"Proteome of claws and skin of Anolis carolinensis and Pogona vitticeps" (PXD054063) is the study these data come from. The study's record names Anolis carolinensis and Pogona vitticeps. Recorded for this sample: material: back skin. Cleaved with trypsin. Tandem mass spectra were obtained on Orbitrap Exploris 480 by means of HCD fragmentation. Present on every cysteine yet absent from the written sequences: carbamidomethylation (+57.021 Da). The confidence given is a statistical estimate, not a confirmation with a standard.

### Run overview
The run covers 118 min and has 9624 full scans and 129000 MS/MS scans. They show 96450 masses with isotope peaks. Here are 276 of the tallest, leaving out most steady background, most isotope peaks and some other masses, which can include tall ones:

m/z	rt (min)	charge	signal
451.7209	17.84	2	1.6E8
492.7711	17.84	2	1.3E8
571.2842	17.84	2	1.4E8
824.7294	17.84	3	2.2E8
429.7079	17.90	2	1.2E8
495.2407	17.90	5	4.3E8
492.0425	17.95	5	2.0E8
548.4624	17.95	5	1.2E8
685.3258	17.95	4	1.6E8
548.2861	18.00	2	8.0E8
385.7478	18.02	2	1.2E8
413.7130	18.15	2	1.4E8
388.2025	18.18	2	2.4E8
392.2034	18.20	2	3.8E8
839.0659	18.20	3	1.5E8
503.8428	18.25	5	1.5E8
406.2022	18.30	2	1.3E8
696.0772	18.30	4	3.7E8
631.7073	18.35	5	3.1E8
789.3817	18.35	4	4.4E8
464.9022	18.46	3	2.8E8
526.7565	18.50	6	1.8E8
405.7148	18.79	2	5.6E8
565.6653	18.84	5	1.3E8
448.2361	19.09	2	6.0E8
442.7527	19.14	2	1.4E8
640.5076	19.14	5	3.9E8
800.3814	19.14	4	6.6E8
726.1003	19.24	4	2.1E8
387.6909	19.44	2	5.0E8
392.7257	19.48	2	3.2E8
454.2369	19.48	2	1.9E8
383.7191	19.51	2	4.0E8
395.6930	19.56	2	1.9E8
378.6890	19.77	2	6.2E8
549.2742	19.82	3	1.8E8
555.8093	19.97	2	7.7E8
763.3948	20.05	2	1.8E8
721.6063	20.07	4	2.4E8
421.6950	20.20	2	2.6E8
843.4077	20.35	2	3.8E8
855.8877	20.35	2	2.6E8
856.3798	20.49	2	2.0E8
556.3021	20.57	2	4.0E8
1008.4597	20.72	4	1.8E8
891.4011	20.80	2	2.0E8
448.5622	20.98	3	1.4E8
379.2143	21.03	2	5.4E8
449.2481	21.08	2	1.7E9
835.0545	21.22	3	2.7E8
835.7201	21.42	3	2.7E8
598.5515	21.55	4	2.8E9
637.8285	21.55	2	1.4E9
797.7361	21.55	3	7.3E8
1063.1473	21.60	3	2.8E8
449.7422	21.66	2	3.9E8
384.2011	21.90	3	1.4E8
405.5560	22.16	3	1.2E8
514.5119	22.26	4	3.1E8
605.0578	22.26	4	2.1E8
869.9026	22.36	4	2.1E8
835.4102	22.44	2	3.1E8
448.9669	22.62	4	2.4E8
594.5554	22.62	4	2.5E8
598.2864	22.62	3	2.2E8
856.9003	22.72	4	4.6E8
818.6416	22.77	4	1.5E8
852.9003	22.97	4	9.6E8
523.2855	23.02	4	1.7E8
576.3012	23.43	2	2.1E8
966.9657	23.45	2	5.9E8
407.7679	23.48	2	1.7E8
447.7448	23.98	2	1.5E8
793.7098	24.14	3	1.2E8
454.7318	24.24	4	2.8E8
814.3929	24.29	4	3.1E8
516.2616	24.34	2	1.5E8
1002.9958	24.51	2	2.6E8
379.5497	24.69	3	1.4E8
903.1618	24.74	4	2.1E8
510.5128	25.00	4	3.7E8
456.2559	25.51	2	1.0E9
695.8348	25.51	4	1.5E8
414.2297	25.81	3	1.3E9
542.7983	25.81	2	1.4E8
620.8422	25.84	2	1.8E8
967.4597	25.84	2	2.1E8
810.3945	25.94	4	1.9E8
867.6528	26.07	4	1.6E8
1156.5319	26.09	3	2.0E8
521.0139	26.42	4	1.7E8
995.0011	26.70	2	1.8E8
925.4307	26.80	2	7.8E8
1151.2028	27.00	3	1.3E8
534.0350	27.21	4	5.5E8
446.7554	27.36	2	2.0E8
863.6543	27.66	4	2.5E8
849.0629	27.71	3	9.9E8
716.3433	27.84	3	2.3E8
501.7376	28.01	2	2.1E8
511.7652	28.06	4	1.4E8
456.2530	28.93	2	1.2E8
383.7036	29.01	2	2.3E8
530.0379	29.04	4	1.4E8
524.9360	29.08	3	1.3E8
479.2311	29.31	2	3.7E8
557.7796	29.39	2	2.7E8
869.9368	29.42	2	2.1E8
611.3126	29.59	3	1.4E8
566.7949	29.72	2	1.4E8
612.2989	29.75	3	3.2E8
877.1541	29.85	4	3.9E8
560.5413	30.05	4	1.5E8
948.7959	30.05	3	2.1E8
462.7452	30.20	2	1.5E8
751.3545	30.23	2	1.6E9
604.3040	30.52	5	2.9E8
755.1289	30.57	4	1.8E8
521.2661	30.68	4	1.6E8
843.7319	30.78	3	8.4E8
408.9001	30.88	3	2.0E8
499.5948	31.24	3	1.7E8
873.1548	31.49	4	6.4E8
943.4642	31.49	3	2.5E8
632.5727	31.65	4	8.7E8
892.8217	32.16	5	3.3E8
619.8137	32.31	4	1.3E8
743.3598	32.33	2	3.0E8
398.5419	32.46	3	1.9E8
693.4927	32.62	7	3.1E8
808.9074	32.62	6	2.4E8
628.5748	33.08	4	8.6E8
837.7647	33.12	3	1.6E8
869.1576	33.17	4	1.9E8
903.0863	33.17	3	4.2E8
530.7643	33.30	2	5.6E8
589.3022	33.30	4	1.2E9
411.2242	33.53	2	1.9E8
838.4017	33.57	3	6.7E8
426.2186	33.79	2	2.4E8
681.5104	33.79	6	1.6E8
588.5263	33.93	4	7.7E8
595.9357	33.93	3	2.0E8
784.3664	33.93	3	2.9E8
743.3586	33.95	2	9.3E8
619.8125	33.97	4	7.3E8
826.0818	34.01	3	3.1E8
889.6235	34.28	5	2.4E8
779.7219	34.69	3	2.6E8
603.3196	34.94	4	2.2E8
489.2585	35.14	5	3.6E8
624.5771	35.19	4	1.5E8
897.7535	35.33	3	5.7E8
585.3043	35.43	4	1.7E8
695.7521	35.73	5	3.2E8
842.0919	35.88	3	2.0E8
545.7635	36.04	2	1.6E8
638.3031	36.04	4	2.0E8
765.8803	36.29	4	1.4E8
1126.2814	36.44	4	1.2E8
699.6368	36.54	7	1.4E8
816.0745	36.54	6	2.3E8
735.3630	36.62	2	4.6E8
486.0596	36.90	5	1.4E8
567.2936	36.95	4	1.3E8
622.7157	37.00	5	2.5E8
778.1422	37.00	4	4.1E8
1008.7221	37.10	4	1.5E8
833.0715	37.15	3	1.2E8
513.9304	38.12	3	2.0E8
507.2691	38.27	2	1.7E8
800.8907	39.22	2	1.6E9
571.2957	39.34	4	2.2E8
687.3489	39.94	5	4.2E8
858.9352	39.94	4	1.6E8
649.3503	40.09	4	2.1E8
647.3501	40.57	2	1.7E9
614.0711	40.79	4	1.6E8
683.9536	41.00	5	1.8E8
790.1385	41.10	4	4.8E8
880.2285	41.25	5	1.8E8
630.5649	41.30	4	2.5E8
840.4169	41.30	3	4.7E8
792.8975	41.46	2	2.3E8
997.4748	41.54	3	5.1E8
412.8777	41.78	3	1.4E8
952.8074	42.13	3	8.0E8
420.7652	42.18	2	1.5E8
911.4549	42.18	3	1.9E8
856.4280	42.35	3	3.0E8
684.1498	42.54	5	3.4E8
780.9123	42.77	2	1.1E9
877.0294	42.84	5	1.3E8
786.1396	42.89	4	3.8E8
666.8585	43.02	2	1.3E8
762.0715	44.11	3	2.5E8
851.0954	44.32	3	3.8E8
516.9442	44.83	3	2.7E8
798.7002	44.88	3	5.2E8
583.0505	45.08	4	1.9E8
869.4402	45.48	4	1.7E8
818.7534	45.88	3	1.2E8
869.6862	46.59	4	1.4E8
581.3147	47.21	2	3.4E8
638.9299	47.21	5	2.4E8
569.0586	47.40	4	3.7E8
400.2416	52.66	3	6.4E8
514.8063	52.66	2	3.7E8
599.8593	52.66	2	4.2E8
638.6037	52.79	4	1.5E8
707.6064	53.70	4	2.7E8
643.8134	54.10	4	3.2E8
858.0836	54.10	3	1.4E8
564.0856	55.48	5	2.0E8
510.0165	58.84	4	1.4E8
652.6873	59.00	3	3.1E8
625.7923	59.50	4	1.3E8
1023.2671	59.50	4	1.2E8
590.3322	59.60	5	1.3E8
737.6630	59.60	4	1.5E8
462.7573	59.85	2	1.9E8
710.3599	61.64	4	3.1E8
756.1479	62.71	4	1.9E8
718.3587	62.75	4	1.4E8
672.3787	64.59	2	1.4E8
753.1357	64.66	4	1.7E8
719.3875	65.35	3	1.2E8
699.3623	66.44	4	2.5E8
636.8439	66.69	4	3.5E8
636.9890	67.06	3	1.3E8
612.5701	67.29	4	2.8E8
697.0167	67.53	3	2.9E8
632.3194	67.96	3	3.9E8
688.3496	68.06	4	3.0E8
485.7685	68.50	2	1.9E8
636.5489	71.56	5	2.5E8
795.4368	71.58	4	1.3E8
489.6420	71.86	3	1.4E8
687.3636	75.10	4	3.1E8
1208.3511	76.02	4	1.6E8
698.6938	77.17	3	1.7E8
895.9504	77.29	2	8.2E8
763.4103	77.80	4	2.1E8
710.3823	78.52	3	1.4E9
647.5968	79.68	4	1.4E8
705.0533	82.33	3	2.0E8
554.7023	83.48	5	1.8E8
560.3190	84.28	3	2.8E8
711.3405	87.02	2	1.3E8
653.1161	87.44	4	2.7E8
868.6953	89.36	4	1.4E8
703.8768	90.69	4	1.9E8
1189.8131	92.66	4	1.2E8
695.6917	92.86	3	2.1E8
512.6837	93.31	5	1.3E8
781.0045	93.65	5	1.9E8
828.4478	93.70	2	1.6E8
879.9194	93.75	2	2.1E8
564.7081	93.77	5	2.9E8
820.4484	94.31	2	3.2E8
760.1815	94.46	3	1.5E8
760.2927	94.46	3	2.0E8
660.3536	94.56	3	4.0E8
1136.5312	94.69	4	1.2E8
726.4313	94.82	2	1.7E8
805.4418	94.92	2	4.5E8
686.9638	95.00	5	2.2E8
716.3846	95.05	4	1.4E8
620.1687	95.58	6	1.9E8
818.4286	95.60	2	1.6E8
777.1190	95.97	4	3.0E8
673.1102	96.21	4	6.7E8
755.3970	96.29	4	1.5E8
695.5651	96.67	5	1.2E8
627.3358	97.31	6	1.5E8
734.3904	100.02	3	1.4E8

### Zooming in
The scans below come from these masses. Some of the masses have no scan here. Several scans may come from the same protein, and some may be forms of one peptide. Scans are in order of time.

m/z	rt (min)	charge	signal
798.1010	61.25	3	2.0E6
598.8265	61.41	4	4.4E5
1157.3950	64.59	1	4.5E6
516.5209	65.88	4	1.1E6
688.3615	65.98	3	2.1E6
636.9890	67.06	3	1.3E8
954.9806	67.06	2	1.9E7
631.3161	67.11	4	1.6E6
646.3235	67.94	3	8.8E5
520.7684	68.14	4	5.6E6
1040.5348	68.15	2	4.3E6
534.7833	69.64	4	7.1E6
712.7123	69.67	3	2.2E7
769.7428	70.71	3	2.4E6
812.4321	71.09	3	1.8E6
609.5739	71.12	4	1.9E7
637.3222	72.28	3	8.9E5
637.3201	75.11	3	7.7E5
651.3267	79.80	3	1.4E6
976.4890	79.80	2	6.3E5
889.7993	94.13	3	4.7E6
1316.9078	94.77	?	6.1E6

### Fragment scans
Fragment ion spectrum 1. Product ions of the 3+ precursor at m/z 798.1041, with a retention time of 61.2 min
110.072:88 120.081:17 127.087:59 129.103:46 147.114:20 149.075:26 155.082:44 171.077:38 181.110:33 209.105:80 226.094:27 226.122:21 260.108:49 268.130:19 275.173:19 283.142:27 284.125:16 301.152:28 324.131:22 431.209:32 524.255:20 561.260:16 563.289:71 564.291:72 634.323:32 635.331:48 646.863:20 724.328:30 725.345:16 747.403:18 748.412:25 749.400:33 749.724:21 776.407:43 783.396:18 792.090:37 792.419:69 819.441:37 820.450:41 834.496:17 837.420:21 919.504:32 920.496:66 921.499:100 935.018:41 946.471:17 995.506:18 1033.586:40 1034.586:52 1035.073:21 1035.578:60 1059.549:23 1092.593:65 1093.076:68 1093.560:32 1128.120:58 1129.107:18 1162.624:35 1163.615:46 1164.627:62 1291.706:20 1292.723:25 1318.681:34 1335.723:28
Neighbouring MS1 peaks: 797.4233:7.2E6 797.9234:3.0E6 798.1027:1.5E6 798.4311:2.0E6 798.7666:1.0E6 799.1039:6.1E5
Fragment ions: 110.07 [immonium H] | 129.10 [y1-H2O] | 147.11 [y1] | 181.11 [a2] | 209.11 [b2] | 275.17 [y2] | 324.13 [b3] | 524.26 [b5] | 724.33 [b7] | 792.09 [prec-H2O(3+)] | 792.42 [prec-NH3(3+)] | 837.42 [b8] | 935.02 [y16(2+)] | 995.51 [b18(2+)] | 1035.07 [y18(2+)] | 1059.55 [b19(2+)] | 1092.59 [y19(2+)] | 1128.12 [y20(2+)]
Interpretation: HADTVAELGEQIDNLQRVKQK
Conf.: 0.90
Protein: Myosin-4-like (LOC110075058, A0ABM5FMB9)

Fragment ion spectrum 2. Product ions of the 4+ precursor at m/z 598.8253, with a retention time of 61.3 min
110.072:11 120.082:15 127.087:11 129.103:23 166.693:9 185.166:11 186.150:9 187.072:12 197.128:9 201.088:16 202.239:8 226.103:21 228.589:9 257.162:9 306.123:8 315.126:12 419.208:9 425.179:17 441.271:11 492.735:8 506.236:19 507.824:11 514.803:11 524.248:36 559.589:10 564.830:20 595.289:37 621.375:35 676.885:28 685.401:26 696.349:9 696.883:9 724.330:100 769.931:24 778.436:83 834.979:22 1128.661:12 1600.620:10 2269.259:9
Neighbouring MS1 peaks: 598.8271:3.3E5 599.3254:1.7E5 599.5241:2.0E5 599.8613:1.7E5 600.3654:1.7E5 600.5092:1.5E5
Fragment ions: 110.07 [immonium H] | 129.10 [y1-H2O] | 187.07 [internal AD] | 201.09 [internal AE] | 257.16 [y2-H2O] | 306.12 [b3-H2O] | 419.21 [b8(2+)] | 425.18 [b4] | 506.24 [b5-H2O] | 524.25 [b5] | 564.83 [y9(2+)] | 595.29 [b6] | 621.38 [y10(2+)] | 676.89 [y11-NH3(2+)] | 685.40 [y11(2+)] | 724.33 [b7] | 769.93 [y13-NH3(2+)] | 778.44 [y13(2+)] | 834.98 [y14(2+)] | 1128.66 [y9]
Interpretation: HADTVAELGEQIDNLQRVKQK
Conf.: 0.90
Protein: Myosin-4-like (LOC110075058, A0ABM5FMB9)

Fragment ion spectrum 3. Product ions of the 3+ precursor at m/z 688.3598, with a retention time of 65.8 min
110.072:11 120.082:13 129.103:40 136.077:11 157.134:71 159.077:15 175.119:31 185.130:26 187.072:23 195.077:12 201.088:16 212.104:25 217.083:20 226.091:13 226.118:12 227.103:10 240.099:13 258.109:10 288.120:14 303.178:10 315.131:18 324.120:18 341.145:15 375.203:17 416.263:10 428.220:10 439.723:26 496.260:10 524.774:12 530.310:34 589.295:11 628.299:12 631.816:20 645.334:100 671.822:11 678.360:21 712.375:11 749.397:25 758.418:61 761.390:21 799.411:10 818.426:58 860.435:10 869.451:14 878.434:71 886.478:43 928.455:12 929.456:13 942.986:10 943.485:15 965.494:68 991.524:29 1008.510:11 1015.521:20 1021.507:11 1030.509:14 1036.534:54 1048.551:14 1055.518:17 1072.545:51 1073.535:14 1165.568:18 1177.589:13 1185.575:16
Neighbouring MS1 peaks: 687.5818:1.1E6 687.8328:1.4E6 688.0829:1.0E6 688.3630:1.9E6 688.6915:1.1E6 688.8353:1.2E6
Fragment ions: nothing assigned
Interpretation: not identified

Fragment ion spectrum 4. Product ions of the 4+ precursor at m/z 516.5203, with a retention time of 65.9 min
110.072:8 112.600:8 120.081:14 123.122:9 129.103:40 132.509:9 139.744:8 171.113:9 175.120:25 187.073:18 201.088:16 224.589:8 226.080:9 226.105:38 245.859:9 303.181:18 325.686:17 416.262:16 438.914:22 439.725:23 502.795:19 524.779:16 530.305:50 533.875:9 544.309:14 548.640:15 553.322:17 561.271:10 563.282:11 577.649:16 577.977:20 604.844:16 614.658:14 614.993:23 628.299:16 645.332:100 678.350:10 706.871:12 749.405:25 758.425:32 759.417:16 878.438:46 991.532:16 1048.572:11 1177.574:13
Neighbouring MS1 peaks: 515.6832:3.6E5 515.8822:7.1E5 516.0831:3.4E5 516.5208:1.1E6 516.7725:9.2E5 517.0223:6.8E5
Fragment ions: nothing assigned
Interpretation: no reliable match

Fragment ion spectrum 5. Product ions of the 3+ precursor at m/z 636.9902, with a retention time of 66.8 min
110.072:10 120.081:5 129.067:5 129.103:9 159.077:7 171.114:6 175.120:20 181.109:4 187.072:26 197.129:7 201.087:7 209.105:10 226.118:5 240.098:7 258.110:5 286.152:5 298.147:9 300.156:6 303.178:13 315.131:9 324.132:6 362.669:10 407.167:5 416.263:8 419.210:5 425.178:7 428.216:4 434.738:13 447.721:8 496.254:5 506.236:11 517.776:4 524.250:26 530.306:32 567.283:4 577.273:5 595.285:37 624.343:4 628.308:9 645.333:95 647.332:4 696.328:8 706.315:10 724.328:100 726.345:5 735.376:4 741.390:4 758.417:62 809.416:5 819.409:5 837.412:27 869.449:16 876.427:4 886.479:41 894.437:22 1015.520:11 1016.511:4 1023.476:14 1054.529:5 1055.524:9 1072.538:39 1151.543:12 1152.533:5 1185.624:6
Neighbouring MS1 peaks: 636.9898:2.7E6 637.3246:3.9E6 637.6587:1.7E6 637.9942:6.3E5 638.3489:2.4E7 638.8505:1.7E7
Against scan 2, the neutral mass is about 483.32 Da lighter. The peaks in common include that scan's b4, b5, b6, b7 and b8(2+). Shifted by that mass: scan 2's y9 to 645.33 (y5 here).
Fragment ions: 110.07 [immonium H] | 159.08 [internal AD-CO] | 171.11 [internal VA] | 175.12 [y1] | 181.11 [a2] | 187.07 [internal AD] | 201.09 [internal AE] | 209.11 [b2] | 240.10 [internal EQ-H2O] | 258.11 [internal EQ] | 286.15 [y2-NH3] | 298.15 [b6(2+)] | 300.16 [internal VAE] | 303.18 [y2] | 315.13 [internal GEQ] | 324.13 [b3] | 362.67 [b7(2+)] | 407.17 [b4-H2O] | 416.26 [y3] | 419.21 [b8(2+)] | 425.18 [b4] | 428.22 [internal LGEQ] | 434.74 [y7-H2O(2+)] | 447.72 [b9(2+)] | 496.25 [a5] | 506.24 [b5-H2O] | 524.25 [b5] | 530.31 [y4] | 577.27 [b6-H2O] | 595.29 [b6] | 628.31 [y5-NH3] | 645.33 [y5] | 696.33 [a7] | 706.32 [b7-H2O] | 724.33 [b7] | 741.39 [y6-NH3] | 758.42 [y6] | 809.42 [a8] | 819.41 [b8-H2O] | 837.41 [b8] | 869.45 [y7-NH3] | 876.43 [b9-H2O] | 886.48 [y7] | 894.44 [b9] | 1015.52 [y8] | 1023.48 [b10] | 1054.53 [y9-H2O] | 1055.52 [y9-NH3] | 1072.54 [y9] | 1151.54 [b11] | 1185.62 [y10]
Interpretation: HADTVAELGEQIDNLQR
Conf.: 0.99
Protein: Myosin-4-like (LOC110075058, A0ABM5FMB9)

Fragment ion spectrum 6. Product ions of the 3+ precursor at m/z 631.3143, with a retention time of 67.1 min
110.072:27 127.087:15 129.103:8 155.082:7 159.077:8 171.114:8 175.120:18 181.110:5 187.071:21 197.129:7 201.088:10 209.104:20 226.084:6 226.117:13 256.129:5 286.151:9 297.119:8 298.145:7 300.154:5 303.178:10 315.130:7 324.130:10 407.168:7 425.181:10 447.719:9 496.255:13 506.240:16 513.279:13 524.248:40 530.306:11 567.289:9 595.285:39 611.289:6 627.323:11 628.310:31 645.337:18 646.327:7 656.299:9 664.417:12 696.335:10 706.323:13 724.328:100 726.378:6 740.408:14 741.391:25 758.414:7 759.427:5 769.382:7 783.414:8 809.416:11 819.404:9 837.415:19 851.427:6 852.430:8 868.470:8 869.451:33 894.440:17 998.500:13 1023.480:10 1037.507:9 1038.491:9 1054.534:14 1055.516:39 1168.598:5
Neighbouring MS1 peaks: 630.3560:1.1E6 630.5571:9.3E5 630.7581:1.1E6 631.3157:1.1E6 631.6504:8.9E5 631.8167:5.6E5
Fragment ions: nothing assigned
Interpretation: no confident match

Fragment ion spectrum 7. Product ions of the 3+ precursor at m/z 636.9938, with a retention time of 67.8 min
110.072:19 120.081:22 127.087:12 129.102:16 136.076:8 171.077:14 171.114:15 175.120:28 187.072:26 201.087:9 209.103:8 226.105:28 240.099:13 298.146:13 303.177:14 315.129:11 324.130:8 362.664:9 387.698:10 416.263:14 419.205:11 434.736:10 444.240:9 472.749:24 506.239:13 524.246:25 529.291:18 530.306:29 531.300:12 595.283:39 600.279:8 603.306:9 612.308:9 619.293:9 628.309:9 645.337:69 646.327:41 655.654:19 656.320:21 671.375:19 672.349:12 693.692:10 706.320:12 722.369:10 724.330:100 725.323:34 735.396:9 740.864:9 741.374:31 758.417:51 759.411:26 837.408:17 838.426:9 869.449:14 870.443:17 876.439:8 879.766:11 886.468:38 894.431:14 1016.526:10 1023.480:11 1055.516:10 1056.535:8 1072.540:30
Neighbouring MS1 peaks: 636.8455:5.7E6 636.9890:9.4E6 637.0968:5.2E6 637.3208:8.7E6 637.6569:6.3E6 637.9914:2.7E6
Same precursor as scan 5. The peaks in common include scan 5's y1, y2, y3, y4, y5, y6, y7 and y9.
Fragment ions: 110.07 [immonium H] | 171.11 [internal VA] | 175.12 [y1] | 187.07 [internal AD] | 201.09 [internal AE] | 209.10 [b2] | 298.15 [b6(2+)] | 303.18 [y2] | 315.13 [internal GEQ] | 324.13 [b3] | 362.66 [b7(2+)] | 416.26 [y3] | 419.21 [b8(2+)] | 434.74 [y7-H2O(2+)] | 506.24 [b5-H2O] | 524.25 [b5] | 530.31 [y4] | 595.28 [b6] | 628.31 [y5-NH3] | 645.34 [y5] | 706.32 [b7-H2O] | 724.33 [b7] | 758.42 [y6] | 837.41 [b8] | 869.45 [y7-NH3] | 886.47 [y7] | 894.43 [b9] | 1023.48 [b10] | 1055.52 [y9-NH3] | 1072.54 [y9]
Interpretation: HADTVAELGEQIDNLQR
Conf.: 0.90
Protein: Myosin-4-like (LOC110075058, A0ABM5FMB9)

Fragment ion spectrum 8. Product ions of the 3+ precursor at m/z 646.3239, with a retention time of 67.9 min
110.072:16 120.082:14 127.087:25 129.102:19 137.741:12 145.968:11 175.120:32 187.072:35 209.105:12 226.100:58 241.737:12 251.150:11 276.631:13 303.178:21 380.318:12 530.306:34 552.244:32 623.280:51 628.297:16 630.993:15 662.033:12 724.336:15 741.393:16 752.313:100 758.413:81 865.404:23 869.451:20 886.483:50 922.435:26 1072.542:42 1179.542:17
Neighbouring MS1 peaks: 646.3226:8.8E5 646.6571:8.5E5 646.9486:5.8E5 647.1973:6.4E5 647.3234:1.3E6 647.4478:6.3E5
Compared with scan 7, the neutral mass is about 27.99 Da heavier. Recurring here: scan 7's b2, y1, y2, y4, y6, y7 and y9. Shifted by that mass: scan 7's b5 to 552.24, b6 to 623.28, b7 to 752.31, b8 to 865.40, b9 to 922.44.
Fragment ions: 110.07 [immonium H] | 175.12 [y1] | 187.07 [internal AD] | 209.11 [b2] | 303.18 [y2] | 530.31 [y4] | 552.24 [b5] | 623.28 [b6] | 628.30 [y5-NH3] | 741.39 [y6-NH3] | 752.31 [b7] | 758.41 [y6] | 865.40 [b8] | 869.45 [y7-NH3] | 886.48 [y7] | 922.44 [b9] | 1072.54 [y9] | 1179.54 [b11]
Interpretation: HADT(fo)VAELGEQIDNLQR
Conf.: 0.85
Alternative assignments: something unlisted (0.15)
Protein: Myosin-4-like (LOC110075058, A0ABM5FMB9)

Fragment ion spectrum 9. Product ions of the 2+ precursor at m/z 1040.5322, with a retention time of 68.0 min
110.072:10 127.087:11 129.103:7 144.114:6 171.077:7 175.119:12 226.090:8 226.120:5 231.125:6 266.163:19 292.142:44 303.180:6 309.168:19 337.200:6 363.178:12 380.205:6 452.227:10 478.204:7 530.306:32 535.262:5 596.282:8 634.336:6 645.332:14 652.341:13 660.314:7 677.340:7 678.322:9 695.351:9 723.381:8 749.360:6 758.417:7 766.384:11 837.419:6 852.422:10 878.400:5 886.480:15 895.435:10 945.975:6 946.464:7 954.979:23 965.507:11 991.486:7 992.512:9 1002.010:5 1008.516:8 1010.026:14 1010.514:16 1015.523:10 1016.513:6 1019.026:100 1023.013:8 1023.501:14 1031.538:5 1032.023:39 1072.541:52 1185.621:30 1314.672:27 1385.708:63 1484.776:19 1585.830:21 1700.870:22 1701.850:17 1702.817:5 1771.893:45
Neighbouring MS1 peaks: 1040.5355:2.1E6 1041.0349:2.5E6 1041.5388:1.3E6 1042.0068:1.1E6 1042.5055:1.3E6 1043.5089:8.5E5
Compared with scan 7, this peptide measures about 171.09 Da heavier. The peaks in common include that scan's y1, y2, y4, y5, y6, y7 and y9. Shifted by that mass: scan 7's b5 to 695.35 (b6 here), b6 to 766.38 (b7 here), b7 to 895.44 (b8 here), b8 to 1008.52 (b9 here).
Fragment ions: 110.07 [immonium H] | 144.11 [a1] | 175.12 [y1] | 292.14 [b2-NH3] | 303.18 [y2] | 309.17 [b2] | 363.18 [b3-NH3] | 380.21 [b3] | 478.20 [b4-NH3] | 530.31 [y4] | 596.28 [b5] | 645.33 [y5] | 677.34 [b6-H2O] | 678.32 [b6-NH3] | 695.35 [b6] | 749.36 [b7-NH3] | 758.42 [y6] | 766.38 [b7] | 878.40 [b8-NH3] | 886.48 [y7] | 895.44 [b8] | 945.98 [y17-H2O(2+)] | 946.46 [y17-NH3(2+)] | 954.98 [y17(2+)] | 991.49 [b9-NH3] | 1008.52 [b9] | 1015.52 [y8] | 1031.54 [prec-H2O(2+)] | 1032.02 [prec-NH3(2+)] | 1072.54 [y9] | 1185.62 [y10] | 1314.67 [y11] | 1385.71 [y12] | 1484.78 [y13] | 1585.83 [y14] | 1700.87 [y15] | 1771.89 [y16]
Interpretation: (carb)-KHADTVAELGEQIDNLQR
Conf.: 0.85
Alternative assignments: K(carb)HADTVAELGEQIDNLQR (0.05)
Protein: Myosin-4-like (LOC110075058, A0ABM5FMB9)

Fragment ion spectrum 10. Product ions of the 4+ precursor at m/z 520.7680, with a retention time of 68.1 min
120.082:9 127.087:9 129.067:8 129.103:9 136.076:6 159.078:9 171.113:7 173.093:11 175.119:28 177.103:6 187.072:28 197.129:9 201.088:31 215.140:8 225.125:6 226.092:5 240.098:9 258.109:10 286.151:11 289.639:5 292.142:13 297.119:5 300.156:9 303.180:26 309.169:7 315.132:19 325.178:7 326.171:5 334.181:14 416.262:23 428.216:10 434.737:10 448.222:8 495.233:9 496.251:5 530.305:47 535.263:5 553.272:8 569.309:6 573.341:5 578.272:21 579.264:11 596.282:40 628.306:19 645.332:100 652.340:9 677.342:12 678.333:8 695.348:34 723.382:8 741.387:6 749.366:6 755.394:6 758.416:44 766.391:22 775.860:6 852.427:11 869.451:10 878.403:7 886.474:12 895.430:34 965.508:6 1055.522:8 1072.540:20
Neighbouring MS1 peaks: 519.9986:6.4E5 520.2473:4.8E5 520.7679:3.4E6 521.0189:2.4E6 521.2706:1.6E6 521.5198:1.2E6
The same neutral mass as scan 9, at another charge and at about the same time. A modification may sit on another residue here, which would move the fragments between the two sites. The peaks in common include scan 9's b8, y1, y2, y4, y5, y6, y7 and y9.
Fragment ions: 159.08 [internal AD-CO] | 171.11 [internal VA] | 173.09 [internal AE-CO] | 175.12 [y1] | 187.07 [internal AD] | 201.09 [internal AE] | 240.10 [internal EQ-H2O] | 258.11 [internal EQ] | 286.15 [y2-NH3] | 289.64 [b5-H2O(2+)] | 292.14 [b2-NH3] | 297.12 [internal GEQ-H2O] | 300.16 [internal VAE] | 303.18 [y2] | 309.17 [b2] | 315.13 [internal GEQ] | 416.26 [y3] | 428.22 [internal LGEQ] | 434.74 [y7-H2O(2+)] | 448.22 [b8(2+)] | 495.23 [b4] | 496.25 [b9-NH3(2+)] | 530.31 [y4] | 578.27 [b5-H2O] | 596.28 [b5] | 628.31 [y5-NH3] | 645.33 [y5] | 677.34 [b6-H2O] | 695.35 [b6] | 741.39 [y6-NH3] | 749.37 [b7-NH3] | 758.42 [y6] | 766.39 [b7] | 869.45 [y7-NH3] | 878.40 [b8-NH3] | 886.47 [y7] | 895.43 [b8] | 1055.52 [y9-NH3] | 1072.54 [y9]
Interpretation: K(carb)HADTVAELGEQIDNLQR
Conf.: 0.60
Alternative assignments: (carb)-KHADTVAELGEQIDNLQR (0.30)
Protein: Myosin-4-like (LOC110075058, A0ABM5FMB9)

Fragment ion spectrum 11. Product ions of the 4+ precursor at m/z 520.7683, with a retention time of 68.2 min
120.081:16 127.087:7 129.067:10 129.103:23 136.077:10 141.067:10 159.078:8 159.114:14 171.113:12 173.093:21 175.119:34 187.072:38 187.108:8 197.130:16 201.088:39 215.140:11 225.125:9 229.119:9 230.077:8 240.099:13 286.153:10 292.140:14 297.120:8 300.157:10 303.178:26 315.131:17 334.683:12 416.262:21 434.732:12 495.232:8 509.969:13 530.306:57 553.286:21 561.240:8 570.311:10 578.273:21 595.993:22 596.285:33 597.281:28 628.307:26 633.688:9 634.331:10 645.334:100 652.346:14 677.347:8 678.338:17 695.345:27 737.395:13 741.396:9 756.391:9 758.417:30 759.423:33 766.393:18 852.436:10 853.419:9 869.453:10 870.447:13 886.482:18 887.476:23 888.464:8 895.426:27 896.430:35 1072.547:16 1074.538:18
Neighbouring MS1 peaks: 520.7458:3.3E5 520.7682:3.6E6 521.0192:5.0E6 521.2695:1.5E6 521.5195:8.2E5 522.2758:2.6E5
Same neutral mass as scan 9, in a different charge state and at about the same time. A modification may sit on another residue here, which would move the fragments between the two sites. Shared peaks include scan 9's b8, y1, y2, y4, y5, y6, y7 and y9.
Fragment ions: 159.08 [internal AD-CO] | 171.11 [internal VA] | 173.09 [internal AE-CO] | 175.12 [y1] | 187.07 [internal AD] | 201.09 [internal AE] | 229.12 [internal ID] | 230.08 [internal DN] | 286.15 [y2-NH3] | 292.14 [b2-NH3] | 297.12 [internal GEQ-H2O] | 300.16 [internal VAE] | 303.18 [y2] | 315.13 [internal GEQ] | 416.26 [y3] | 434.73 [y7-H2O(2+)] | 495.23 [b4] | 530.31 [y4] | 578.27 [b5-H2O] | 596.29 [b5] | 628.31 [y5-NH3] | 645.33 [y5] | 695.35 [b6] | 741.40 [y6-NH3] | 758.42 [y6] | 766.39 [b7] | 869.45 [y7-NH3] | 886.48 [y7] | 895.43 [b8] | 1072.55 [y9]
Interpretation: K(carb)HADTVAELGEQIDNLQR
Conf.: 0.70
Alternative assignments: (carb)-KHADTVAELGEQIDNLQR (0.15)
Protein: Myosin-4-like (LOC110075058, A0ABM5FMB9)

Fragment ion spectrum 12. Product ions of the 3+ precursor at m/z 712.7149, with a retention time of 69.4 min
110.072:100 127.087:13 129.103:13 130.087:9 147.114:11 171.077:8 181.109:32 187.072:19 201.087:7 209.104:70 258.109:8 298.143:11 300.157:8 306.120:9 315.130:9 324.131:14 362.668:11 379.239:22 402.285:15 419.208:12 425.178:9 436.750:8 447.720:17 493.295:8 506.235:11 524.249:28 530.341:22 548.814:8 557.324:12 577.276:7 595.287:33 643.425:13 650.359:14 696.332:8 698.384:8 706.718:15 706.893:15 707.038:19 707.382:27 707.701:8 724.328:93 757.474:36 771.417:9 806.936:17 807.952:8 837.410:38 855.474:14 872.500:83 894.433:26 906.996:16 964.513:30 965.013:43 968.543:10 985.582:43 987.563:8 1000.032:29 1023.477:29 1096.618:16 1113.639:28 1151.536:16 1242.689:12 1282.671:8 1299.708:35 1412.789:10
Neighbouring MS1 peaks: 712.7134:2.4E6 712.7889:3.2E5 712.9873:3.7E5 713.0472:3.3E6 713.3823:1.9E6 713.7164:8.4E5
Relative to scan 7, this peptide measures about 227.16 Da heavier. Recurring here: scan 7's b6, b6(2+), b7, b7(2+), b8, b8(2+), b9 and b10. Shifted by that mass: scan 7's y1 to 402.29 (y3 here), y2 to 530.34 (y4 here), y3 to 643.43 (y5 here), y4 to 757.47 (y6 here), y5 to 872.50 (y7 here).
Fragment ions: 110.07 [immonium H] | 129.10 [y1-H2O] | 130.09 [y1-NH3] | 147.11 [y1] | 181.11 [a2] | 187.07 [internal AD] | 201.09 [internal AE] | 209.10 [b2] | 258.11 [internal EQ] | 298.14 [b6(2+)] | 300.16 [internal VAE] | 306.12 [b3-H2O] | 315.13 [internal GEQ] | 324.13 [b3] | 362.67 [b7(2+)] | 379.24 [y6(2+)] | 402.29 [y3] | 419.21 [b8(2+)] | 425.18 [b4] | 436.75 [y7(2+)] | 447.72 [b9(2+)] | 493.30 [y8(2+)] | 506.24 [b5-H2O] | 524.25 [b5] | 530.34 [y4] | 548.81 [y9-NH3(2+)] | 557.32 [y9(2+)] | 577.28 [b6-H2O] | 595.29 [b6] | 643.43 [y5] | 650.36 [y11(2+)] | 696.33 [a7] | 698.38 [y12-NH3(2+)] | 706.89 [y12(2+)] | 707.04 [prec-NH3(3+)] | 724.33 [b7] | 757.47 [y6] | 771.42 [y13(2+)] | 806.94 [y14(2+)] | 837.41 [b8] | 855.47 [y7-NH3] | 872.50 [y7] | 894.43 [b9] | 907.00 [y16(2+)] | 964.51 [y17(2+)] | 965.01 [y17(2+) 13C] | 968.54 [y8-NH3] | 985.58 [y8] | 1000.03 [y18(2+)] | 1023.48 [b10] | 1096.62 [y9-NH3] | 1113.64 [y9] | 1151.54 [b11] | 1242.69 [y10] | 1282.67 [y11-NH3] | 1299.71 [y11] | 1412.79 [y12]
Interpretation: HADTVAELGEQIDNLQRVK
Conf.: 0.90
Protein: Myosin-4-like (LOC110075058, A0ABM5FMB9)

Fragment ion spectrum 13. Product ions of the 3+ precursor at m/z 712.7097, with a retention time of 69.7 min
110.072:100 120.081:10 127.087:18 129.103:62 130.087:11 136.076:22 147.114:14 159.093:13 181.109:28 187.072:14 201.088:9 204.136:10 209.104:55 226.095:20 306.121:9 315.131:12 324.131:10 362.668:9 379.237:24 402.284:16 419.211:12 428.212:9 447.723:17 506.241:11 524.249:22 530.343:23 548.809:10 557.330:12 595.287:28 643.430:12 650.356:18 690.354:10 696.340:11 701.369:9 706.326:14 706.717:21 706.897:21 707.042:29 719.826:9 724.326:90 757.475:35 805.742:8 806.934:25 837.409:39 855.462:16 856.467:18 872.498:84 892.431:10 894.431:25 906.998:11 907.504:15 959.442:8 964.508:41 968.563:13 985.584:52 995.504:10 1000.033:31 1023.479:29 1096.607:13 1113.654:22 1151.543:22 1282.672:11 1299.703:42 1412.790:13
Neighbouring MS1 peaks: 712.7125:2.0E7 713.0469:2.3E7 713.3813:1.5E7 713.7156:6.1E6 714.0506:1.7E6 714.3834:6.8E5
Same precursor as scan 12 and at about the same time. Recurring here: that scan's y11, y11(2+), y12, y12(2+), y14(2+), y16(2+), y17(2+) and y18(2+).
Fragment ions: 110.07 [immonium H] | 129.10 [y1-H2O] | 130.09 [y1-NH3] | 147.11 [y1] | 181.11 [a2] | 187.07 [internal AD] | 201.09 [internal AE] | 209.10 [b2] | 306.12 [b3-H2O] | 315.13 [internal GEQ] | 324.13 [b3] | 362.67 [b7(2+)] | 379.24 [y6(2+)] | 402.28 [y3] | 419.21 [b8(2+)] | 447.72 [b9(2+)] | 506.24 [b5-H2O] | 524.25 [b5] | 530.34 [y4] | 548.81 [y9-NH3(2+)] | 557.33 [y9(2+)] | 595.29 [b6] | 643.43 [y5] | 650.36 [y11(2+)] | 706.33 [b7-H2O] | 706.90 [y12(2+)] | 707.04 [prec-NH3(3+)] | 724.33 [b7] | 757.48 [y6] | 806.93 [y14(2+)] | 837.41 [b8] | 855.46 [y7-NH3] | 856.47 [y15(2+)] | 872.50 [y7] | 894.43 [b9] | 907.00 [y16(2+)] | 907.50 [y16(2+) 13C] | 964.51 [y17(2+)] | 968.56 [y8-NH3] | 985.58 [y8] | 995.50 [b18(2+)] | 1000.03 [y18(2+)] | 1023.48 [b10] | 1096.61 [y9-NH3] | 1113.65 [y9] | 1151.54 [b11] | 1282.67 [y11-NH3] | 1299.70 [y11] | 1412.79 [y12]
Interpretation: HADTVAELGEQIDNLQRVK
Conf.: 0.99
Protein: Myosin-4-like (LOC110075058, A0ABM5FMB9)

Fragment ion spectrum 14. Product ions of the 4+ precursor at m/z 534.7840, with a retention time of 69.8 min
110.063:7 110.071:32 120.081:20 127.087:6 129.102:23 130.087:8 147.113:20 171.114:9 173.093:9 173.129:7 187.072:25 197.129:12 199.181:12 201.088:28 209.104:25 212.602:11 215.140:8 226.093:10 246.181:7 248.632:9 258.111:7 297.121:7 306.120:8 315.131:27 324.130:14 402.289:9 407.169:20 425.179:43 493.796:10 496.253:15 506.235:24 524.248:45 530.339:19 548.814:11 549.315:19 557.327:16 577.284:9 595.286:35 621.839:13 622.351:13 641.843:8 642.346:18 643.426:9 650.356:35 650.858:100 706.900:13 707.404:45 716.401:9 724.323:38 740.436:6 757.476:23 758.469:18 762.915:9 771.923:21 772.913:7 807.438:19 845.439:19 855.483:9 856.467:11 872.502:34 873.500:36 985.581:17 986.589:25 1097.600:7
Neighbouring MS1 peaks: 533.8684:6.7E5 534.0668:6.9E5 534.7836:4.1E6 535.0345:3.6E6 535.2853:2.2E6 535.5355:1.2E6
Same neutral mass as scan 13, in a different charge state and at about the same time. The peaks in common include that scan's y5, y6, y7, y8, y9(2+), y11(2+), y12(2+) and y15(2+).
Fragment ions: 110.07 [immonium H] | 129.10 [y1-H2O] | 130.09 [y1-NH3] | 147.11 [y1] | 171.11 [internal VA] | 173.09 [internal AE-CO] | 187.07 [internal AD] | 201.09 [internal AE] | 209.10 [b2] | 246.18 [y2] | 258.11 [internal EQ] | 297.12 [internal GEQ-H2O] | 306.12 [b3-H2O] | 315.13 [internal GEQ] | 324.13 [b3] | 402.29 [y3] | 407.17 [b4-H2O] | 425.18 [b4] | 496.25 [a5] | 506.24 [b5-H2O] | 524.25 [b5] | 530.34 [y4] | 548.81 [y9-NH3(2+)] | 557.33 [y9(2+)] | 577.28 [b6-H2O] | 595.29 [b6] | 621.84 [y10(2+)] | 641.84 [y11-NH3(2+)] | 643.43 [y5] | 650.36 [y11(2+)] | 706.90 [y12(2+)] | 724.32 [b7] | 740.44 [y6-NH3] | 757.48 [y6] | 762.92 [y13-NH3(2+)] | 855.48 [y7-NH3] | 856.47 [y15(2+)] | 872.50 [y7] | 873.50 [y7 13C] | 985.58 [y8]
Interpretation: HADTVAELGEQIDNLQRVK
Conf.: 0.99
Protein: Myosin-4-like (LOC110075058, A0ABM5FMB9)

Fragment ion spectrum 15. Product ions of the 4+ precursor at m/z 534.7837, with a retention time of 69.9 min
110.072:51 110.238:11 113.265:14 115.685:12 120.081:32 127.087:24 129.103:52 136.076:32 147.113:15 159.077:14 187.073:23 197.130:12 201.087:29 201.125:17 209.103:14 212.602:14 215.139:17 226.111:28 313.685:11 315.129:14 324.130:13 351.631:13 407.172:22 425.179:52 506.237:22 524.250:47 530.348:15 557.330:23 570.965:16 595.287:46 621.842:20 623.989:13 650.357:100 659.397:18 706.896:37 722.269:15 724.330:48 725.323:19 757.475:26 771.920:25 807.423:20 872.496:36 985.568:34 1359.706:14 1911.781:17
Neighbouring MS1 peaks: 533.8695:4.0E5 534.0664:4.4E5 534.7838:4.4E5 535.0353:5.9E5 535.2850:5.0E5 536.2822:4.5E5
Same precursor as scan 14 and at about the same time. The peaks in common include that scan's y4, y6, y7, y8, y9(2+), y10(2+), y11(2+) and y12(2+).
Fragment ions: 110.07 [immonium H] | 129.10 [y1-H2O] | 147.11 [y1] | 159.08 [internal AD-CO] | 187.07 [internal AD] | 201.09 [internal AE] | 201.13 [internal TV] | 209.10 [b2] | 315.13 [internal GEQ] | 324.13 [b3] | 407.17 [b4-H2O] | 425.18 [b4] | 506.24 [b5-H2O] | 524.25 [b5] | 530.35 [y4] | 557.33 [y9(2+)] | 595.29 [b6] | 621.84 [y10(2+)] | 650.36 [y11(2+)] | 706.90 [y12(2+)] | 724.33 [b7] | 757.48 [y6] | 872.50 [y7] | 985.57 [y8]
Interpretation: HADTVAELGEQIDNLQRVK
Conf.: 0.99
Protein: Myosin-4-like (LOC110075058, A0ABM5FMB9)

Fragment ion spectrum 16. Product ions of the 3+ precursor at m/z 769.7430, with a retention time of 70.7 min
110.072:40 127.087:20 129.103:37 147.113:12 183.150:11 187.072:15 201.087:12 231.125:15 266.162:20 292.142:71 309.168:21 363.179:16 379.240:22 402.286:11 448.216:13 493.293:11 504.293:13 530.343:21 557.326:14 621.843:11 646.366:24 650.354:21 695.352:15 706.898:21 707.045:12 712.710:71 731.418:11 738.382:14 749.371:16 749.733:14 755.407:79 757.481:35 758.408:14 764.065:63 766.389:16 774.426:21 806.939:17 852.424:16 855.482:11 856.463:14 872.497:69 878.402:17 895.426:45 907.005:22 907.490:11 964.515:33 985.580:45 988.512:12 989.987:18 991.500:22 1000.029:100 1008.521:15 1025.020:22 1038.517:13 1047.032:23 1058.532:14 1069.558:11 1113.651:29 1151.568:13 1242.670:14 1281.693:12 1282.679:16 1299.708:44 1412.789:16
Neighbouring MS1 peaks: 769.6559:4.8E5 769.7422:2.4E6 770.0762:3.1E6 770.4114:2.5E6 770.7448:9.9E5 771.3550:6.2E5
Against scan 9, the neutral mass is about 227.16 Da heavier. Recurring here: that scan's b2, b6, b7, b8 and b9. Shifted by that mass: scan 9's y1 to 402.29 (y3 here), y2 to 530.34 (y4 here), y5 to 872.50 (y7 here), y6 to 985.58 (y8 here), y7 to 1113.65 (y9 here).
Fragment ions: 110.07 [immonium H] | 129.10 [y1-H2O] | 147.11 [y1] | 187.07 [internal AD] | 201.09 [internal AE] | 292.14 [b2-NH3] | 309.17 [b2] | 363.18 [b3-NH3] | 379.24 [y6(2+)] | 402.29 [y3] | 448.22 [b8(2+)] | 493.29 [y8(2+)] | 530.34 [y4] | 557.33 [y9(2+)] | 621.84 [y10(2+)] | 650.35 [y11(2+)] | 695.35 [b6] | 706.90 [y12(2+)] | 712.71 [y19(3+)] | 749.37 [b7-NH3] | 757.48 [y6] | 764.07 [prec-NH3(3+)] | 766.39 [b7] | 806.94 [y14(2+)] | 855.48 [y7-NH3] | 856.46 [y15(2+)] | 872.50 [y7] | 878.40 [b8-NH3] | 895.43 [b8] | 907.01 [y16(2+)] | 964.52 [y17(2+)] | 985.58 [y8] | 991.50 [b9-NH3] | 1000.03 [y18(2+)] | 1008.52 [b9] | 1113.65 [y9] | 1242.67 [y10] | 1281.69 [y11-H2O] | 1282.68 [y11-NH3] | 1299.71 [y11] | 1412.79 [y12]
Interpretation: K(carb)HADTVAELGEQIDNLQRVK
Conf.: 0.70
Alternative assignments: (carb)-KHADTVAELGEQIDNLQRVK (0.20)
Protein: Myosin-4-like (LOC110075058, A0ABM5FMB9)

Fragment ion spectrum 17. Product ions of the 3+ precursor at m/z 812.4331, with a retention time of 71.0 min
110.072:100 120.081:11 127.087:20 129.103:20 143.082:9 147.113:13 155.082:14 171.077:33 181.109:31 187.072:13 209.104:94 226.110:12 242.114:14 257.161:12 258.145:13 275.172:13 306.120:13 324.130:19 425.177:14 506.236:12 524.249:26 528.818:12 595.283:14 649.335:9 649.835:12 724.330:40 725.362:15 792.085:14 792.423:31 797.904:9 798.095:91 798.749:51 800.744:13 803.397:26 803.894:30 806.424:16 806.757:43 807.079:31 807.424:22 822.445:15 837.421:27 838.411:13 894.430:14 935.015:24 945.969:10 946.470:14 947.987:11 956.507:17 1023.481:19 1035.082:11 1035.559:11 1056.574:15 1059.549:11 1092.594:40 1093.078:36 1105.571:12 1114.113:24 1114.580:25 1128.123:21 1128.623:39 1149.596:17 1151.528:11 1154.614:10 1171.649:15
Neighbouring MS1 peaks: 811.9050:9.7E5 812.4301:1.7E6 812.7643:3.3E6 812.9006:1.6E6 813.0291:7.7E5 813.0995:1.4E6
Relative to scan 1, this peptide measures about 42.99 Da heavier. Recurring here: that scan's b2, b3, b5, b7, b8, y1 and y2. Moved by the same mass, divided by the ion's charge: that scan's y16(2+) to 956.51, y18(2+) to 1056.57, y20(2+) to 1149.60.
Fragment ions: 110.07 [immonium H] | 129.10 [y1-H2O] | 147.11 [y1] | 181.11 [a2] | 187.07 [internal AD] | 209.10 [b2] | 257.16 [y2-H2O] | 258.15 [y2-NH3] | 275.17 [y2] | 306.12 [b3-H2O] | 324.13 [b3] | 425.18 [b4] | 506.24 [b5-H2O] | 524.25 [b5] | 528.82 [y8(2+)] | 595.28 [b6] | 724.33 [b7] | 803.89 [b15(2+)] | 806.42 [prec-H2O(3+)] | 806.76 [prec-NH3(3+)] | 837.42 [b8] | 894.43 [b9] | 945.97 [b17(2+)] | 946.47 [b17(2+) 13C] | 947.99 [y16-NH3(2+)] | 956.51 [y16(2+)] | 1023.48 [b10] | 1056.57 [y18(2+)] | 1105.57 [y19-NH3(2+)] | 1149.60 [y20(2+)] | 1151.53 [b11] | 1154.61 [y9-NH3] | 1171.65 [y9]
Interpretation: HADTVAELGEQIDNLQRVK(carb)QK
Conf.: 0.85
Alternative assignments: something unlisted (0.15)
Protein: Myosin-4-like (LOC110075058, A0ABM5FMB9)

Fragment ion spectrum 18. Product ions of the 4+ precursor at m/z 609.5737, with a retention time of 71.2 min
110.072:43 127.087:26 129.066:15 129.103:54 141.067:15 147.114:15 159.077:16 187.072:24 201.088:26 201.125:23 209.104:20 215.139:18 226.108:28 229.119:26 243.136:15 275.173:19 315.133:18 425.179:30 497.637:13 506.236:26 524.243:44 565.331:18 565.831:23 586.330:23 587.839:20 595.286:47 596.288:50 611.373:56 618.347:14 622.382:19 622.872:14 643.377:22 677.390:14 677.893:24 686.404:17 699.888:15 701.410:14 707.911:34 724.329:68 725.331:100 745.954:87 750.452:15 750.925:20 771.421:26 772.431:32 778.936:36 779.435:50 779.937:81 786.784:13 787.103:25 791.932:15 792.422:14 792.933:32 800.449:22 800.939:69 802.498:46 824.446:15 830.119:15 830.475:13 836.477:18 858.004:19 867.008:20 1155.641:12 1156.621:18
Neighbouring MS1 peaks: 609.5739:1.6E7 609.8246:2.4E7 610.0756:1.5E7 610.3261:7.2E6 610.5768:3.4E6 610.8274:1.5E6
Fragment ions: 110.07 [immonium H] | 129.10 [y1-H2O] | 147.11 [y1] | 209.10 [b2] | 275.17 [y2] | 425.18 [b4] | 506.24 [b5-H2O] | 524.24 [b5] | 586.33 [y9(2+)] | 595.29 [b6] | 724.33 [b7] | 771.42 [y12(2+)]
Interpretation: HADTVAELGEQIDNLQRVK(carb)QK
Conf.: 0.30
Alternative assignments: something unlisted (0.70)
Protein: Myosin-4-like (LOC110075058, A0ABM5FMB9), if the peptide is right

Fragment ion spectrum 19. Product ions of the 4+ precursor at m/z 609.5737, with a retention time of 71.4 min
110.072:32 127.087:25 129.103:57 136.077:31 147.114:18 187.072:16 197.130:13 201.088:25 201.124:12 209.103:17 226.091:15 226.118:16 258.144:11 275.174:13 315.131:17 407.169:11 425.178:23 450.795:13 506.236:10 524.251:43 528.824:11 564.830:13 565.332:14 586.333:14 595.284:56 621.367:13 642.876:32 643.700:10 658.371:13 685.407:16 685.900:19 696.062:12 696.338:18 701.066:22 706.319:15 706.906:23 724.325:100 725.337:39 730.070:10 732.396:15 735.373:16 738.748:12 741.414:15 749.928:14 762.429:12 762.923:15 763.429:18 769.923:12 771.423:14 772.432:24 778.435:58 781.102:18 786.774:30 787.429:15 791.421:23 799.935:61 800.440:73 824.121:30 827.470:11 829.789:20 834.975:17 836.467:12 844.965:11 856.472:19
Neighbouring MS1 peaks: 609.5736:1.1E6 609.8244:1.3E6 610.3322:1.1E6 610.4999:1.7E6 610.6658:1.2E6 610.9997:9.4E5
Fragment ions: 110.07 [immonium H] | 129.10 [y1-H2O] | 147.11 [y1] | 187.07 [internal AD] | 201.09 [internal AE] | 201.12 [internal TV] | 209.10 [b2] | 258.14 [y2-NH3] | 275.17 [y2] | 315.13 [internal GEQ] | 407.17 [b4-H2O] | 425.18 [b4] | 506.24 [b5-H2O] | 524.25 [b5] | 528.82 [y8(2+)] | 586.33 [y9(2+)] | 595.28 [b6] | 642.88 [y10(2+)] | 696.34 [a7] | 706.32 [b7-H2O] | 706.91 [y11(2+)] | 724.33 [b7] | 762.43 [y12-H2O(2+)] | 762.92 [y12-NH3(2+)] | 763.43 [y12-NH3(2+) 13C] | 771.42 [y12(2+)] | 791.42 [y13-NH3(2+)] | 799.94 [y13(2+)] | 800.44 [y13(2+) 13C] | 856.47 [y14(2+)]
Interpretation: HADTVAELGEQIDNLQRVK(carb)QK
Conf.: 0.35
Alternative assignments: something unlisted (0.65)
Protein: Myosin-4-like (LOC110075058, A0ABM5FMB9), if the peptide is right

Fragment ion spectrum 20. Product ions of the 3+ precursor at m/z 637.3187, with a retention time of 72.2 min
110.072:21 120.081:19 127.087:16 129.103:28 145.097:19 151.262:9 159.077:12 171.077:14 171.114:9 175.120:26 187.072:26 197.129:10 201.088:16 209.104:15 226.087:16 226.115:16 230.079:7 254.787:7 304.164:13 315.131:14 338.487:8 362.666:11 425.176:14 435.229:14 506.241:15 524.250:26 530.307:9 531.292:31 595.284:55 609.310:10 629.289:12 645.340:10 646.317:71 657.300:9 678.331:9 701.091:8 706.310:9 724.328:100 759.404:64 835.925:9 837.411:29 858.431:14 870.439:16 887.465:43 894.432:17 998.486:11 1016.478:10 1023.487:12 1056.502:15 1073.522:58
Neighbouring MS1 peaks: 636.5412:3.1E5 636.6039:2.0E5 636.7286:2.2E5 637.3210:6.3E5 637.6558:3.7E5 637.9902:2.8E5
Against scan 7, the neutral mass is about 0.97 Da heavier. The peaks in common include scan 7's b5, b6, b7, b7(2+), b8, b9, b10 and y1. Shifted by that mass: that scan's y4 to 531.29, y5 to 646.32, y6 to 759.40, y9 to 1073.52.
Fragment ions: 110.07 [immonium H] | 159.08 [internal AD-CO] | 171.11 [internal VA] | 175.12 [y1] | 187.07 [internal AD] | 201.09 [internal AE] | 209.10 [b2] | 230.08 [internal DN] | 304.16 [y2] | 315.13 [internal GEQ] | 362.67 [b7(2+)] | 425.18 [b4] | 435.23 [y7-H2O(2+)] | 506.24 [b5-H2O] | 524.25 [b5] | 531.29 [y4] | 595.28 [b6] | 629.29 [y5-NH3] | 646.32 [y5] | 706.31 [b7-H2O] | 724.33 [b7] | 759.40 [y6] | 837.41 [b8] | 870.44 [y7-NH3] | 887.47 [y7] | 894.43 [b9] | 998.49 [y8-H2O] | 1023.49 [b10] | 1056.50 [y9-NH3] | 1073.52 [y9]
Interpretation: HADTVAELGEQIDNLQ(deam)R
Conf.: 0.90
Alternative assignments: HADTVAELGEQIDN(deam)LQR (0.10)
Protein: Myosin-4-like (LOC110075058, A0ABM5FMB9)

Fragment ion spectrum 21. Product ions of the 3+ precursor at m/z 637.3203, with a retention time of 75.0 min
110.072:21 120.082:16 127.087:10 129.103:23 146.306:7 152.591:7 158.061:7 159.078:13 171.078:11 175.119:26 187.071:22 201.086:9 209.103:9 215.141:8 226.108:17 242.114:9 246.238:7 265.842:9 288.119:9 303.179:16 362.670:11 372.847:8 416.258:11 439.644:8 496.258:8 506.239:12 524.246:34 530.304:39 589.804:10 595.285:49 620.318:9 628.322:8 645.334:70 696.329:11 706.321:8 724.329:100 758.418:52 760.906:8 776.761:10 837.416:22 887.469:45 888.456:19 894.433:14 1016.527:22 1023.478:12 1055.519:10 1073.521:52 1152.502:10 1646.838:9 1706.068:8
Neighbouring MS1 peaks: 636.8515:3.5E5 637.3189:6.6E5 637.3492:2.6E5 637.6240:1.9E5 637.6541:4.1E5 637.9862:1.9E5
The same precursor as scan 20, but 3 min later. A modification may sit on another residue here, which would move the fragments between the two sites. Recurring here: that scan's b7, b7(2+), b8, b9, b10, y1, y7 and y9.
Fragment ions: 110.07 [immonium H] | 159.08 [internal AD-CO] | 175.12 [y1] | 187.07 [internal AD] | 201.09 [internal AE] | 209.10 [b2] | 288.12 [internal ADT] | 303.18 [y2] | 362.67 [b7(2+)] | 416.26 [y3] | 506.24 [b5-H2O] | 524.25 [b5] | 530.30 [y4] | 595.29 [b6] | 645.33 [y5] | 696.33 [a7] | 706.32 [b7-H2O] | 724.33 [b7] | 758.42 [y6] | 837.42 [b8] | 887.47 [y7] | 894.43 [b9] | 1023.48 [b10] | 1055.52 [y9-H2O] | 1073.52 [y9]
Interpretation: HADTVAELGEQ(deam)IDNLQR
Conf.: 0.98
Protein: Myosin-4-like (LOC110075058, A0ABM5FMB9)

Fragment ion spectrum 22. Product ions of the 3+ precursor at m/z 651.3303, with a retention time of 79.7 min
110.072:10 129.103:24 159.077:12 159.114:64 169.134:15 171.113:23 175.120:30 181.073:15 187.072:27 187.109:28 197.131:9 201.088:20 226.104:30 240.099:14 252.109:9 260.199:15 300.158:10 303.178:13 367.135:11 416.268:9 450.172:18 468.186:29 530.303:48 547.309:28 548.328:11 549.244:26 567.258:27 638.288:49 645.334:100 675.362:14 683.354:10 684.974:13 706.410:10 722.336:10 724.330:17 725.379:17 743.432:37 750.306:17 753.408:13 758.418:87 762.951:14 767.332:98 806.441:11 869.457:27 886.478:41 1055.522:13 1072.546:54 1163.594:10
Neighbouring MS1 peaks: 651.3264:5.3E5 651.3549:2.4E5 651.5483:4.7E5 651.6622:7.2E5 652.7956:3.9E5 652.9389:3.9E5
Compared with scan 7, the neutral mass is about 43.01 Da heavier. Recurring here: that scan's y1, y2, y3, y4, y5, y6, y7 and y9. Shifted by that mass: scan 7's b2 to 252.11, b3 to 367.14, b5 to 567.26, b6 to 638.29, b7 to 767.33.
Fragment ions: 110.07 [immonium H] | 159.08 [internal AD-CO] | 171.11 [internal VA] | 175.12 [y1] | 181.07 [b1] | 187.07 [internal AD] | 201.09 [internal AE] | 252.11 [b2] | 300.16 [internal VAE] | 303.18 [y2] | 367.14 [b3] | 416.27 [y3] | 450.17 [b4-H2O] | 468.19 [b4] | 530.30 [y4] | 549.24 [b5-H2O] | 567.26 [b5] | 638.29 [b6] | 645.33 [y5] | 758.42 [y6] | 767.33 [b7] | 869.46 [y7-NH3] | 886.48 [y7] | 1055.52 [y9-NH3] | 1072.55 [y9]
Interpretation: (carb)-HADTVAELGEQIDNLQR
Conf.: 0.90
Protein: Myosin-4-like (LOC110075058, A0ABM5FMB9)

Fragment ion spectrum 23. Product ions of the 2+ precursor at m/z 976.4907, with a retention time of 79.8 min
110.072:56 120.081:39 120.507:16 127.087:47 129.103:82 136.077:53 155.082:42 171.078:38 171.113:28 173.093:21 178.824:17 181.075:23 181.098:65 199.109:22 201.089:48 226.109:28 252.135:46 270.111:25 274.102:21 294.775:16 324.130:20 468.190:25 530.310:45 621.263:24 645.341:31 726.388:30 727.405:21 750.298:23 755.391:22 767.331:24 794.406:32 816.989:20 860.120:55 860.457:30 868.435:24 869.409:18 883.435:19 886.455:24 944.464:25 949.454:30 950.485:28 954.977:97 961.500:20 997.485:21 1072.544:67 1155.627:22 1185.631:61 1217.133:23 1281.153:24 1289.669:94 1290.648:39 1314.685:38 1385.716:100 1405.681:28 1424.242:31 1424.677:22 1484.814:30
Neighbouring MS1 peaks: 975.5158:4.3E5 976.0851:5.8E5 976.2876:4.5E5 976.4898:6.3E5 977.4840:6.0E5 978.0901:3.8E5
Same neutral mass as scan 22, in a different charge state and at about the same time. The peaks in common include scan 22's b1, b4, b7, y4, y5 and y9.
Fragment ions: 110.07 [immonium H] | 181.08 [b1] | 468.19 [b4] | 530.31 [y4] | 645.34 [y5] | 767.33 [b7] | 886.46 [y16(2+)] | 1072.54 [y9] | 1185.63 [y10] | 1314.69 [y11] | 1385.72 [y12] | 1484.81 [y13]
Interpretation: (carb)-HADTVAELGEQIDNLQR
Conf.: 0.80
Alternative assignments: something unlisted (0.20)
Protein: Myosin-4-like (LOC110075058, A0ABM5FMB9), if the peptide is right

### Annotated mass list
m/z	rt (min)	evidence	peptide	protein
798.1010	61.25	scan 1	HADTVAELGEQIDNLQRVKQK	Myosin-4-like (A0ABM5FMB9)
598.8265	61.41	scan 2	HADTVAELGEQIDNLQRVKQK	Myosin-4-like (A0ABM5FMB9)
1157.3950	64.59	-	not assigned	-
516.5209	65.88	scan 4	not assigned	-
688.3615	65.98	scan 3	not assigned	-
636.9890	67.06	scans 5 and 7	HADTVAELGEQIDNLQR	Myosin-4-like (A0ABM5FMB9)
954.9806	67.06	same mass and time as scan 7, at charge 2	HADTVAELGEQIDNLQR	Myosin-4-like (A0ABM5FMB9)
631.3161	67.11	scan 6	not assigned	-
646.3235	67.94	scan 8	HADT(fo)VAELGEQIDNLQR	Myosin-4-like (A0ABM5FMB9)
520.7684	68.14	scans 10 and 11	K(carb)HADTVAELGEQIDNLQR (site uncertain)	Myosin-4-like (A0ABM5FMB9)
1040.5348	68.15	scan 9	(carb)-KHADTVAELGEQIDNLQR (site uncertain)	Myosin-4-like (A0ABM5FMB9)
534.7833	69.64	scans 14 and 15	HADTVAELGEQIDNLQRVK	Myosin-4-like (A0ABM5FMB9)
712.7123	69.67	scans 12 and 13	HADTVAELGEQIDNLQRVK	Myosin-4-like (A0ABM5FMB9)
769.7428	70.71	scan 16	K(carb)HADTVAELGEQIDNLQRVK (site uncertain)	Myosin-4-like (A0ABM5FMB9)
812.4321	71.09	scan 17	HADTVAELGEQIDNLQRVK(carb)QK	Myosin-4-like (A0ABM5FMB9)
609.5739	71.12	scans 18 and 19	HADTVAELGEQIDNLQRVK(carb)QK (only a guess)	Myosin-4-like (A0ABM5FMB9), if the peptide is right
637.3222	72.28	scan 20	HADTVAELGEQIDNLQ(deam)R (site uncertain)	Myosin-4-like (A0ABM5FMB9)
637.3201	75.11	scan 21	HADTVAELGEQ(deam)IDNLQR	Myosin-4-like (A0ABM5FMB9)
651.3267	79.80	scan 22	(carb)-HADTVAELGEQIDNLQR	Myosin-4-like (A0ABM5FMB9)
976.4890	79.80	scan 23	(carb)-HADTVAELGEQIDNLQR (uncertain)	Myosin-4-like (A0ABM5FMB9), if the peptide is right
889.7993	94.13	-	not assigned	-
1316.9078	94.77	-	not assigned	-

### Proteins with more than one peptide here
- Scans 1, 2, 5, 7, 8, 9, 10, 11, 12, 13, 14, 15, 16, 17, 20, 21 and 22: 5 peptides of Myosin-4-like (LOC110075058, A0ABM5FMB9). These scans cover residues 1196-1217 of its 1936 residues. Scans 18, 19 and 23 may belong here too.